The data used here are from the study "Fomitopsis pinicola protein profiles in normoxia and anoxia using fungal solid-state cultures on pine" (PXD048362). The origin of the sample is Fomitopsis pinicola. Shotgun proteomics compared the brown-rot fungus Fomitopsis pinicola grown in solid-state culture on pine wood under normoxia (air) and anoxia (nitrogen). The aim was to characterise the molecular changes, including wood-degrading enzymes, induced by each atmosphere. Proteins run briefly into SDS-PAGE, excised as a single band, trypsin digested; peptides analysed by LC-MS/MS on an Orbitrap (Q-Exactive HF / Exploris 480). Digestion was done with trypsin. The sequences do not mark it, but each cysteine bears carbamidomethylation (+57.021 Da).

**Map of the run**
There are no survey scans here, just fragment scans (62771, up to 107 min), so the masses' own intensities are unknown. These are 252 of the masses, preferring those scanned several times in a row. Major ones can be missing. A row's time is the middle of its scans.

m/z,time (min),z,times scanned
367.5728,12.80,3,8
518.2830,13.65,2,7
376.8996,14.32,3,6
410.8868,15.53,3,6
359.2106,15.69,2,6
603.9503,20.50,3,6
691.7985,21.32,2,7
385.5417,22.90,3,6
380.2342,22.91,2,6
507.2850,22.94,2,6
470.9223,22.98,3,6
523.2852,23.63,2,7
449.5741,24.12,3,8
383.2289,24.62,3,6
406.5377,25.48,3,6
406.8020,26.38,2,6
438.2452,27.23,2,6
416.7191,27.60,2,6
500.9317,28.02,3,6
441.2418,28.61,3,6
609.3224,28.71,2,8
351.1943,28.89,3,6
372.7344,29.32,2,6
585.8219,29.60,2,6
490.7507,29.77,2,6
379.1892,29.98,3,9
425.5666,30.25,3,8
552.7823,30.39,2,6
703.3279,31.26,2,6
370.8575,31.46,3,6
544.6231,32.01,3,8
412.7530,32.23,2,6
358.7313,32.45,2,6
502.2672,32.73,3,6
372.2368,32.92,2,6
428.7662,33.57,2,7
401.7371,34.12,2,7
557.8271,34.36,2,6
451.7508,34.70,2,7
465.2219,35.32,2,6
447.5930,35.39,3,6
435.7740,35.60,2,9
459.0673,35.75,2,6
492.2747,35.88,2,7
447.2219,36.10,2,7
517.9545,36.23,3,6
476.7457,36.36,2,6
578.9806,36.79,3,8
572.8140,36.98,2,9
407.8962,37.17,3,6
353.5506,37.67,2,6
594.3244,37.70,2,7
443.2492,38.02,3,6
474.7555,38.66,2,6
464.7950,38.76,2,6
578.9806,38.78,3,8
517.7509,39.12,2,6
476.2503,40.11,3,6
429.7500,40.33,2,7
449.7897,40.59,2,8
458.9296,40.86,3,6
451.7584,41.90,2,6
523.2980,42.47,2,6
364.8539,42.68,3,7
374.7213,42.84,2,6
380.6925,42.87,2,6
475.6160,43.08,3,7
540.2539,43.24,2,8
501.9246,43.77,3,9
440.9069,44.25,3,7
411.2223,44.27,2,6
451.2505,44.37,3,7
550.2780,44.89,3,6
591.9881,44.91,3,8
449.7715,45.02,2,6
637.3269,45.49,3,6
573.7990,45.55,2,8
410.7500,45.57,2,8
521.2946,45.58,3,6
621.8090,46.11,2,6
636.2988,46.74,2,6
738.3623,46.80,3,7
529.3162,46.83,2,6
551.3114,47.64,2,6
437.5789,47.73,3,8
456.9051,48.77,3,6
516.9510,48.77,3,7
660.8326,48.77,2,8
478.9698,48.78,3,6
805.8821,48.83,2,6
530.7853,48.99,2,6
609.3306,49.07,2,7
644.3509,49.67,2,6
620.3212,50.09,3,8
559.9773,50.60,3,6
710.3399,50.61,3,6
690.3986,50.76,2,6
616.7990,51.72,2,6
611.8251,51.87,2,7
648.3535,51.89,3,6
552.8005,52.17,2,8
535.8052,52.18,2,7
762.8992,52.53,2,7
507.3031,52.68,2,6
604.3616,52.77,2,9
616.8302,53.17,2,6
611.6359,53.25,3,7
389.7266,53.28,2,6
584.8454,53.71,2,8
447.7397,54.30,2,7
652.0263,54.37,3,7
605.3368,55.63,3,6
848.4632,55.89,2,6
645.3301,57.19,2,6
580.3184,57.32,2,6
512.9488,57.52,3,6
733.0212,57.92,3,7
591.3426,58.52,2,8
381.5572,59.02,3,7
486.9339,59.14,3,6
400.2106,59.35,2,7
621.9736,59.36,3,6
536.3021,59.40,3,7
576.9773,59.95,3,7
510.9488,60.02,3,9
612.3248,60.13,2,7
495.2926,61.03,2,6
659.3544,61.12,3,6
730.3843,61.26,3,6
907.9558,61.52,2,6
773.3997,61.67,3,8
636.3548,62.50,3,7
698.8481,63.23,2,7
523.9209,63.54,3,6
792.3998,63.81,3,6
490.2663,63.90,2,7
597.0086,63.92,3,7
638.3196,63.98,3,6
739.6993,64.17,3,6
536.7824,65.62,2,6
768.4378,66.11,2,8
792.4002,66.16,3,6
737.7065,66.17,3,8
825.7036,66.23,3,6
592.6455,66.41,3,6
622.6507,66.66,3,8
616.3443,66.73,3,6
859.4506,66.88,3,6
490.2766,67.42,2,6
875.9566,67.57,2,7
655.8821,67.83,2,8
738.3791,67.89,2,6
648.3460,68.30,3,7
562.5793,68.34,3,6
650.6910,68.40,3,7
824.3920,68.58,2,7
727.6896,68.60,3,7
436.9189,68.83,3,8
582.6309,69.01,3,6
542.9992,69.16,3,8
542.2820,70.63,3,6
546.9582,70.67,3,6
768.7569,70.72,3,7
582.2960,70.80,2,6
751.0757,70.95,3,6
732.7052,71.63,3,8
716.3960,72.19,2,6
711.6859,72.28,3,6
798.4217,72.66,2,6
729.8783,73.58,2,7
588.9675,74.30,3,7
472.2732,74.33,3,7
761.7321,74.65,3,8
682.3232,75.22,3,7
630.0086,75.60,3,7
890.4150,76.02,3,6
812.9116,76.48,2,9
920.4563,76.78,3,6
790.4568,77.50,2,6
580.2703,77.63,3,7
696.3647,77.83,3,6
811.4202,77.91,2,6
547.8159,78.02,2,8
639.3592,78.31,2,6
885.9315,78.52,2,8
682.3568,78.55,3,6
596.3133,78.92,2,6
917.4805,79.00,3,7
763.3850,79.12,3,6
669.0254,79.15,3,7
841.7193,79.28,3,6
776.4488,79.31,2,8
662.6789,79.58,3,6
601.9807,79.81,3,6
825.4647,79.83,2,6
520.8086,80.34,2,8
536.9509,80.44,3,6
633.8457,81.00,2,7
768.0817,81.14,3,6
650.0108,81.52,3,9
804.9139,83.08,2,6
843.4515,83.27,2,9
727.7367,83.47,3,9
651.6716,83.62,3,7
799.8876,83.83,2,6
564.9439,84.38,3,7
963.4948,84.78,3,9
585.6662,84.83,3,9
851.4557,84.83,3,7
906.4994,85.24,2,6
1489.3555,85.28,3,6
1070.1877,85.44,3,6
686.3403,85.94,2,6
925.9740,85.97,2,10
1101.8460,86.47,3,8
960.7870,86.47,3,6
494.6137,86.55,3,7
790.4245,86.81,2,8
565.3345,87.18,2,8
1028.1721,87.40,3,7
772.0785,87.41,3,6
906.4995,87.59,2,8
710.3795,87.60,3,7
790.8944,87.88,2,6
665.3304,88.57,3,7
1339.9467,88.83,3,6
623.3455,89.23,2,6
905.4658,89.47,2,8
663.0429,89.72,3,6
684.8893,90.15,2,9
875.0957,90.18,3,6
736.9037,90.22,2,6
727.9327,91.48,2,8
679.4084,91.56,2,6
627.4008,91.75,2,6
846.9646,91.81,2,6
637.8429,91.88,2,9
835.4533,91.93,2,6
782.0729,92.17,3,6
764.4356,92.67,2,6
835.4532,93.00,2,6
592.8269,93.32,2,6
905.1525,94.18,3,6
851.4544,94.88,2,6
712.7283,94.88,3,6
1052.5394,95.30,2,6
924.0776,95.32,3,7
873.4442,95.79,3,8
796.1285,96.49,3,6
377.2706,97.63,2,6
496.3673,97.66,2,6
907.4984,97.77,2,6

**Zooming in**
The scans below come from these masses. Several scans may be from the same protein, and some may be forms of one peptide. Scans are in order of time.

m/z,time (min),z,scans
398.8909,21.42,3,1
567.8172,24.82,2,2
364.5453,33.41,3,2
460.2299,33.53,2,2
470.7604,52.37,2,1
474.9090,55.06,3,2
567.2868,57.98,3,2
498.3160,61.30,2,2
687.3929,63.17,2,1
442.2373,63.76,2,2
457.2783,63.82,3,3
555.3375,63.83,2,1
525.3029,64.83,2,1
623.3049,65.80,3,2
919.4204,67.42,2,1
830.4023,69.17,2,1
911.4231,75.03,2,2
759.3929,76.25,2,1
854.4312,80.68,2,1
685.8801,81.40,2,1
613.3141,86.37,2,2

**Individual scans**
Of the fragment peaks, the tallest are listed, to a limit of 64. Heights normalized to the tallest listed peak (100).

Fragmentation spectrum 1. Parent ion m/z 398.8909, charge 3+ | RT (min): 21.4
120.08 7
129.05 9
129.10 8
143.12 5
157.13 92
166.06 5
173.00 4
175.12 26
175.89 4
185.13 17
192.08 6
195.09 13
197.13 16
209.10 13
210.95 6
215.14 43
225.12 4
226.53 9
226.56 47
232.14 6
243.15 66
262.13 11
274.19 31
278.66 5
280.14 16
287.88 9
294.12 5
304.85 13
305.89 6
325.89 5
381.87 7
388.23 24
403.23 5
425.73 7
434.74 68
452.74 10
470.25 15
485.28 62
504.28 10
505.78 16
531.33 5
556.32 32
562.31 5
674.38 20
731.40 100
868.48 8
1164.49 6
Assigned peaks: a2 157.13, y1 175.12, b2 185.13, internal-HG 195.09, internal-LT-H2O 197.13, internal-AH 209.10, internal-LT 215.14, y2 274.19, internal-AAH 280.14, y3 403.23, y8-H2O 2+ 425.73, y8 2+ 434.74, y9 2+ 470.25, y4 504.28, y10 2+ 505.78, y11 2+ 562.31, y6 674.38, y7 731.40, y8 868.48
Interpretation: ALAAHGGLTEVR
Confidence: 99%
Other possibilities: nothing close

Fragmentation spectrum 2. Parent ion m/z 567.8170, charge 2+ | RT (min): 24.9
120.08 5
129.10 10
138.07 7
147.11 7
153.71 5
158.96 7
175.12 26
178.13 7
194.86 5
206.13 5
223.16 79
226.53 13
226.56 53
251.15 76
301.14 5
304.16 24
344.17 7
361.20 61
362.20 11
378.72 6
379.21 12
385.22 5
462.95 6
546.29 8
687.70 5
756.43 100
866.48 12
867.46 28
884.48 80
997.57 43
Assigned peaks: y1 175.12, a2 223.16, b2 251.15, y2 304.16, b3-H2O 361.20, y6 2+ 378.72, b3 379.21, y4 546.29, y6 756.43, y7-NH3 867.46, y7 884.48, y8 997.57
Interpretation: HLQPIIEER
Confidence: 99%
Other possibilities: nothing close

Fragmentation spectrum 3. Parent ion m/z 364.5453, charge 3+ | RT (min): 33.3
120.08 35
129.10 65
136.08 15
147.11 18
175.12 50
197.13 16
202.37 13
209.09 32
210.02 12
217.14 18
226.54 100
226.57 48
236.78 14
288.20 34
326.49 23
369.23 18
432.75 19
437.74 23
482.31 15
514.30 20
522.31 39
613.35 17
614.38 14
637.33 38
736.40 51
Assigned peaks: imm. F 120.08, y1 175.12, y2 288.20, y7 2+ 432.75, y4 522.31, y5 637.33, y6 736.40
Interpretation: LNKVDSFLR
Confidence: 99%
Other possibilities: nothing close

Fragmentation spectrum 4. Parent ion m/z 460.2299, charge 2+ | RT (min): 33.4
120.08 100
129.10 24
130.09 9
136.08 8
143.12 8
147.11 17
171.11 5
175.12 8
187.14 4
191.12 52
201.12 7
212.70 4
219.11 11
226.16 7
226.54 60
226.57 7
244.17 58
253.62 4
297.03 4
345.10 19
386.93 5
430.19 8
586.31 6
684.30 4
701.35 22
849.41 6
Assigned peaks: imm. F 120.08, y1-H2O 129.10, y1-NH3 130.09, y1 147.11, a2 191.12, b2 219.11, y2-H2O 226.16, y2 244.17, internal-DDN 345.10, y6 701.35
Interpretation: AFDDNIPK
Confidence: 99%
Other possibilities: nothing close

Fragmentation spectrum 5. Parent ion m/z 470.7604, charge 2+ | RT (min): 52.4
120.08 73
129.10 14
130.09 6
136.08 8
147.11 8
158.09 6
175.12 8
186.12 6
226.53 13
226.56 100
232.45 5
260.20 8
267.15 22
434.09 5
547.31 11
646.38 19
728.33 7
Assigned peaks: imm. F 120.08, y1-H2O 129.10, y1-NH3 130.09, y1 147.11, y2 260.20, a2 267.15, y5 547.31, y6 646.38
Interpretation: FFVASELK
Confidence: 99%
Other possibilities: nothing close

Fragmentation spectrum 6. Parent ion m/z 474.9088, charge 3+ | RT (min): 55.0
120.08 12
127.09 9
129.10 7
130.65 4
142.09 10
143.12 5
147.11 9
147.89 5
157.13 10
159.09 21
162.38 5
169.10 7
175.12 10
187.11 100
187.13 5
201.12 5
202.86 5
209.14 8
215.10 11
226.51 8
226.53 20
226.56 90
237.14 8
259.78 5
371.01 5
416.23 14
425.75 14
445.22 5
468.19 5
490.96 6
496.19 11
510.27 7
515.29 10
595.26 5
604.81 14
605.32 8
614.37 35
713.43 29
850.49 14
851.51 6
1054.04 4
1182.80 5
Assigned peaks: imm. W 159.09, y1 175.12, a2 187.11, internal-HV-CO 209.14, b2 215.10, internal-HV 237.14, y4 416.23, y8 2+ 425.75, y9-NH3 2+ 510.27, y5 515.29, y11 2+ 604.81, y6 614.37, y7 713.43, y8 850.49
Interpretation: DVDGWHVVVSGPR
Confidence: 99%
Other possibilities: nothing close

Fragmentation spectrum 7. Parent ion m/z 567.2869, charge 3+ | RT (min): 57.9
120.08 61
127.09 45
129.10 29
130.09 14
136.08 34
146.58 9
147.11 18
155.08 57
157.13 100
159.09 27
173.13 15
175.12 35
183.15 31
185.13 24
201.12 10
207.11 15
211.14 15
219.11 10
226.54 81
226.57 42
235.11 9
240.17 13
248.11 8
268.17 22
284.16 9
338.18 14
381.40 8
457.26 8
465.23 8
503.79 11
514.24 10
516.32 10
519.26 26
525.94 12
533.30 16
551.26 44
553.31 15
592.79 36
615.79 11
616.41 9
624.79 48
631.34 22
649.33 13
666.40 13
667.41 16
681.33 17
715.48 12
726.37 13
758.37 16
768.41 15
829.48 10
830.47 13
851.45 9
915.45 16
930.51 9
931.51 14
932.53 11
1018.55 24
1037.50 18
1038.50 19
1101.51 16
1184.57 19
Assigned peaks: imm. F 120.08, a2 157.13, y1 175.12, b2 185.13, internal-LGP 268.17, y4 516.32, y9-CH4SO 2+ 519.26, y9 2+ 551.26, y10-CH4SO 2+ 592.79, y10-H2O 2+ 615.79, y10 2+ 624.79, y5 631.34, y11-CH4SO 2+ 649.33, y11 2+ 681.33, y13-CH4SO 2+ 726.37, y13 2+ 758.37, y6 768.41, y7 915.45, y9-CH4SO 1037.50, y9 1101.51, y10-CH4SO 1184.57
Interpretation: ALGPLFGEM(ox)HDEIVR
Confidence: 99%
Other possibilities: nothing close

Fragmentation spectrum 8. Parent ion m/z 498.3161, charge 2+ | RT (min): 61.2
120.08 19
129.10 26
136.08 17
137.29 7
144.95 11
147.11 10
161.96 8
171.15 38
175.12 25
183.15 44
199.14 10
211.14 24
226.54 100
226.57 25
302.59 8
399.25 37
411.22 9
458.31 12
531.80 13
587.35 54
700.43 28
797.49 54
Assigned peaks: a2 171.15, y1 175.12, internal-PL-CO 183.15, b2 199.14, internal-PL 211.14, y7 2+ 399.25, internal-PLEA 411.22, y4 458.31, y5 587.35, y6 700.43, y7 797.49
Interpretation: VVPLEAIVR
Confidence: 99%
Other possibilities: nothing close

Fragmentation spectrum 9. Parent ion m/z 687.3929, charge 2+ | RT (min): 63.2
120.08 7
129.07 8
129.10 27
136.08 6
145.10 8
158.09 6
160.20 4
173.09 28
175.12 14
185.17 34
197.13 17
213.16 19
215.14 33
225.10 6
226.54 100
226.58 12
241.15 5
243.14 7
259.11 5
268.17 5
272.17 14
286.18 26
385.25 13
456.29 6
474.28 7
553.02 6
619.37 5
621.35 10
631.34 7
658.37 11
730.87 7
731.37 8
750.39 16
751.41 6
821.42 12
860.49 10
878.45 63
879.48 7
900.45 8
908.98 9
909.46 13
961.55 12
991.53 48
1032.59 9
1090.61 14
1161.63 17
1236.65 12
Assigned peaks: imm. Y 136.08, y1-NH3 158.09, y1 175.12, a2 185.17, b2 213.16, internal-ATL-H2O 268.17, y2 272.17, internal-ATL 286.18, y4 456.29, y7 860.49, y8 961.55, y9 1032.59, y10 1161.63
Interpretation: IVEATLQYAIPR
Confidence: 99%
Other possibilities: nothing close

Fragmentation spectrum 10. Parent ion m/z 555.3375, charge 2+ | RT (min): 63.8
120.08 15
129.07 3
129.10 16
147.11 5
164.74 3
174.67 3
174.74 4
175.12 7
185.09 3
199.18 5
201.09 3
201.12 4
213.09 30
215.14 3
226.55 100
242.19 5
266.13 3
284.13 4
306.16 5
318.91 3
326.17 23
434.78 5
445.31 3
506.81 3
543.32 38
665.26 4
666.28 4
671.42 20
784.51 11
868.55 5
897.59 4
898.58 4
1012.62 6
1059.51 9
Assigned peaks: y1 175.12, a2 185.09, b2 213.09, b3 326.17, y9 2+ 506.81, y5 543.32, y6 671.42, y7 784.51, y8 897.59, y9 1012.62
Interpretation: PDILKPTAVR
Confidence: 99%
Other possibilities: nothing close

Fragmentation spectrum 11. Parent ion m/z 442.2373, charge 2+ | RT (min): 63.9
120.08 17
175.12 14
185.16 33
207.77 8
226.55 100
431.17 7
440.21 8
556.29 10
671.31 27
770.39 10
Assigned peaks: imm. F 120.08, y1 175.12, a2 185.16, y4 556.29, y5 671.31, y6 770.39
Interpretation: LVDFFSR
Confidence: 99%
Other possibilities: nothing close

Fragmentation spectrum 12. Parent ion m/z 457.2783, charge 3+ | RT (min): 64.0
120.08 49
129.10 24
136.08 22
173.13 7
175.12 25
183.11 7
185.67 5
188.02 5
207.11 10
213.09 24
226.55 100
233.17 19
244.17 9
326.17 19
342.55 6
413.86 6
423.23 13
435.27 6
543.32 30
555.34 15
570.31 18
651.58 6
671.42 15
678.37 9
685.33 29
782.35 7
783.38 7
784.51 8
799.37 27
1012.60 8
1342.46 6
Relative to scan 10, the neutral mass is about 260.15 Da heavier. Shared peaks include scan 10's y1, y5, y6 and y7.
Assigned peaks: imm. F 120.08, y1 175.12, a2 233.17, internal-PDI 326.17, y5 543.32, y10 2+ 555.34, y6 671.42, y7 784.51
Interpretation: LFPDILKPTAVR
Confidence: 99%
Other possibilities: nothing close

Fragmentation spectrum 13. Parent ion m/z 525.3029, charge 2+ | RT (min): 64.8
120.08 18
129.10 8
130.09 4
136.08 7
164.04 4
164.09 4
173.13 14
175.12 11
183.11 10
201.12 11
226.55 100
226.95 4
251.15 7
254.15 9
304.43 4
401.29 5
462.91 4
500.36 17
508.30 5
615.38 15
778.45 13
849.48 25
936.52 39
Assigned peaks: imm. Y 136.08, a2 173.13, y1 175.12, b2-H2O 183.11, b2 201.12, b3-H2O 254.15, y3 401.29, y4 500.36, y5 615.38, y6 778.45, y7 849.48, y8 936.52
Interpretation: ISAYDVILR
Confidence: 99%
Other possibilities: nothing close

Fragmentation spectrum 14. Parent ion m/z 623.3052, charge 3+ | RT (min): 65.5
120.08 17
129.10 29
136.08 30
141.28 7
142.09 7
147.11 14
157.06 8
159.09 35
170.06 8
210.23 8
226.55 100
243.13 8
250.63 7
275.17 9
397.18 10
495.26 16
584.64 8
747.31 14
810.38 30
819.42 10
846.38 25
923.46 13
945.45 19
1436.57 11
Assigned peaks: y1-H2O 129.10, imm. Y 136.08, y1 147.11, imm. W 159.09, y2 275.17, y6-NH3 2+ 397.18, y4 495.26, b6 747.31, y6 810.38, b7 846.38, y7 923.46, b8 945.45
Interpretation: YLMHSDVVLWEGYQK
Confidence: 99%
Other possibilities: nothing close

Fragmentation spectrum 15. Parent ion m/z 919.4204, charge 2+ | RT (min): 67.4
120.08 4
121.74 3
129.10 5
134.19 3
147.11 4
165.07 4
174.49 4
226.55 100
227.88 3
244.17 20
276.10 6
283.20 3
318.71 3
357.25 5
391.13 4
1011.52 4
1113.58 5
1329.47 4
Assigned peaks: imm. F 120.08, y1-H2O 129.10, y1 147.11, y2 244.17, y3 357.25, y9 1011.52
Interpretation: TAM(ox)QDYTFSDGTFIPK
Confidence: 90%
Other possibilities: nothing close

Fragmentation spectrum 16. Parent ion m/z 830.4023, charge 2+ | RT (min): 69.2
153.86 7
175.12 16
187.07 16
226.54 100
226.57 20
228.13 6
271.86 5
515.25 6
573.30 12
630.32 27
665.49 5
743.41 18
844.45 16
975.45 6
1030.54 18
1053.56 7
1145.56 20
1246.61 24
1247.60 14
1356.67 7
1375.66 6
Assigned peaks: y1 175.12, b2 187.07, internal-VQ 228.13, b5 515.25, y5 573.30, y6 630.32, y7 743.41, y8 844.45, y9 1030.54, y10 1145.56, y11 1246.61, y12-H2O 1356.67
Interpretation: DAVQTDWTLGPSVDR
Confidence: 99%
Other possibilities: nothing close

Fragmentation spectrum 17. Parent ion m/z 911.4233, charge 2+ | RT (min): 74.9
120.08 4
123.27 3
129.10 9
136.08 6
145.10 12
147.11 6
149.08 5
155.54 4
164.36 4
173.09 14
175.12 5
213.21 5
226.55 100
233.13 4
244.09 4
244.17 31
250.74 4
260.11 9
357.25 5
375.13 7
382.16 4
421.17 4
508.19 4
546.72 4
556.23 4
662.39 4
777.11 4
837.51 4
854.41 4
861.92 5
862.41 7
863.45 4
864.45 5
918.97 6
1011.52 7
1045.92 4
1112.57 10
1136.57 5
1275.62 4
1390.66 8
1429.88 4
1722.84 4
Compared with scan 15, the neutral mass is about 15.99 Da lighter. The peaks in common include scan 15's y1, y2, y3 and y9.
Assigned peaks: imm. F 120.08, y1-H2O 129.10, imm. Y 136.08, a2 145.10, y1 147.11, b2 173.09, y2 244.17, y3 357.25, internal-MQD 375.13, y6 662.39, y8 864.45, y9 1011.52, y10 1112.57, y11 1275.62, y12 1390.66
Interpretation: TAMQDYTFSDGTFIPK
Confidence: 99%
Other possibilities: nothing close

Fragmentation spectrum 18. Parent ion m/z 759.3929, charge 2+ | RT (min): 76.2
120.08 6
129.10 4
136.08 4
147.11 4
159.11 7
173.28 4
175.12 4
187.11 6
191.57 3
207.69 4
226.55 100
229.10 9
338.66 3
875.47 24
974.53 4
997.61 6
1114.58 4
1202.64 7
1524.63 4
Assigned peaks: imm. F 120.08, a2 159.11, y1 175.12, b2 187.11, y7 875.47, y10 1202.64
Interpretation: SVEPMVPFLTQNR
Confidence: 90%
Other possibilities: nothing close

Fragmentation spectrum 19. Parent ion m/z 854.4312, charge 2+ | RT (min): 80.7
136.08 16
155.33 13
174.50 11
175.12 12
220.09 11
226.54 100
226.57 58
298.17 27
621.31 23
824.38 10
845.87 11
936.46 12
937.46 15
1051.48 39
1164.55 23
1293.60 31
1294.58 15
Assigned peaks: y1 175.12, b3-H2O 298.17, y6 621.31, y9 936.46, y10 1051.48, y11 1164.55, y12 1293.60
Interpretation: TTLVEIDLSDNAFGGR
Confidence: 90%
Other possibilities: nothing close

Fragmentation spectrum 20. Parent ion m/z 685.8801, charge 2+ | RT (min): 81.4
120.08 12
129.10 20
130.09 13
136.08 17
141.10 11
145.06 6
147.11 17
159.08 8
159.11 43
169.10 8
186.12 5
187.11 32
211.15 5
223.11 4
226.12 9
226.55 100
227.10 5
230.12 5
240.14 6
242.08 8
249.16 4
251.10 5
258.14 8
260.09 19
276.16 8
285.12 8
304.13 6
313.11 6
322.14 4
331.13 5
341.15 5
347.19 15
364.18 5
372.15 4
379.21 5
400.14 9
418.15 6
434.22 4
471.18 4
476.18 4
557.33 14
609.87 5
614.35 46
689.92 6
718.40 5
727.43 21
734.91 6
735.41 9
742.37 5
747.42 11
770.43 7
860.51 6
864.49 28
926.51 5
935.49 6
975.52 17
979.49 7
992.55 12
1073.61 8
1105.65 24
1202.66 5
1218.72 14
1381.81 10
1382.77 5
Assigned peaks: y1-H2O 129.10, y1-NH3 130.09, a2 141.10, y1 147.11, b2 169.10, y4 434.22, y7 747.42, y8 860.51, y10 1073.61, y11 1202.66
Interpretation: APENVLSLLEASK
Confidence: 65%
Other possibilities: APENVLSLIEASK (prob. 25%)
Likely co-fragmented peptide: VSGDSAASYLLQHIGPLAEK (3+, m/z 686.03): b2 187.11, y2 276.16, y3 347.19, y5 557.33, y6 614.35, y7 727.43, y8 864.49, y9 992.55, y11 1218.72

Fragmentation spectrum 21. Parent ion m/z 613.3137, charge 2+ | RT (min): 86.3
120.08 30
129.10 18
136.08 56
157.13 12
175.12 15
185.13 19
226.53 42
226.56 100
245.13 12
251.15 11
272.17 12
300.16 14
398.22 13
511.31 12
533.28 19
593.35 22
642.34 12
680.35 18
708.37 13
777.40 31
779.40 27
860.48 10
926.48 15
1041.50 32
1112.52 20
Assigned peaks: imm. F 120.08, a2 157.13, y1 175.12, b2 185.13, b3 300.16, y5 593.35, y6 708.37, y7 779.40, y8 926.48, y9 1041.50, y10 1112.52
Interpretation: IADFADIFTGR
Confidence: 99%
Other possibilities: nothing close

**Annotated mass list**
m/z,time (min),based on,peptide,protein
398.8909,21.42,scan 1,ALAAHGGLTEVR,RNI-like protein (S8E263)
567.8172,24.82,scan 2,HLQPIIEER,Cytochrome P450 (S8EBB4)
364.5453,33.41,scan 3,LNKVDSFLR,Cytochrome P450 (S8EBB4)
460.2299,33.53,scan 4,AFDDNIPK,Cytochrome P450 (S8EBB4)
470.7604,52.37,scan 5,FFVASELK,Cytochrome P450 (S8EBB4)
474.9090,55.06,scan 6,DVDGWHVVVSGPR,Cytochrome P450 (S8EBB4)
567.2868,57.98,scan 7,ALGPLFGEM(ox)HDEIVR,Cytochrome P450 (S8EBB4)
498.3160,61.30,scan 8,VVPLEAIVR,Phosphoribosylaminoimidazole-succinocarboxamide synthase (S8E7J6)
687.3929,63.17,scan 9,IVEATLQYAIPR,Asteroid domain-containing protein (S8DRS0)
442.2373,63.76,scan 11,LVDFFSR,Asteroid domain-containing protein (S8DRS0)
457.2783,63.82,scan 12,LFPDILKPTAVR,Cytochrome P450 (S8EBB4)
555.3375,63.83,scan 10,PDILKPTAVR,Cytochrome P450 (S8EBB4)
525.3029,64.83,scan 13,ISAYDVILR,Phosphoribosylaminoimidazole-succinocarboxamide synthase (S8E7J6)
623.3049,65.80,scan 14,YLMHSDVVLWEGYQK,Cytochrome P450 (S8EBB4)
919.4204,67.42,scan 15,TAM(ox)QDYTFSDGTFIPK,Cytochrome P450 (S8EBB4)
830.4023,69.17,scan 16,DAVQTDWTLGPSVDR,Cytochrome P450 (S8EBB4)
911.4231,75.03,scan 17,TAMQDYTFSDGTFIPK,Cytochrome P450 (S8EBB4)
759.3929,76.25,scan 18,SVEPMVPFLTQNR,RNI-like protein (S8E263)
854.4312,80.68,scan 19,TTLVEIDLSDNAFGGR,RNI-like protein (S8E263)
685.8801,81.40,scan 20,APENVLSLLEASK (I or L uncertain),Cytochrome P450 (S8EBB4)
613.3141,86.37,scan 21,IADFADIFTGR,RNI-like protein (S8E263)

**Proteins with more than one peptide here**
- Scans 1, 18, 19 and 21: 4 peptides of RNI-like protein (FOMPIDRAFT_1031938, S8E263, Fomitopsis schrenkii). These scans cover residues 61-71, 91-119 and 180-191 of its 395 residues.
- Scans 2, 3, 4, 5, 6, 7, 10, 12, 14, 15, 16, 17 and 20: 12 peptides of Cytochrome P450 (FOMPIDRAFT_1118911, S8EBB4, Fomitopsis schrenkii). These scans cover residues 25-39, 49-61, 69-96, 111-133, 189-200, 215-223, 316-324, 340-355 and 420-427 of its 472 residues.
- Scans 8 and 13: 2 peptides of Phosphoribosylaminoimidazole-succinocarboxamide synthase (FOMPIDRAFT_97987, S8E7J6, Fomitopsis schrenkii). These scans cover residues 42-50 and 110-118 of its 315 residues.
- Scans 9 and 11: 2 peptides of Asteroid domain-containing protein (FOMPIDRAFT_1038971, S8DRS0, Fomitopsis schrenkii). These scans cover residues 394-405 and 426-432 of its 852 residues.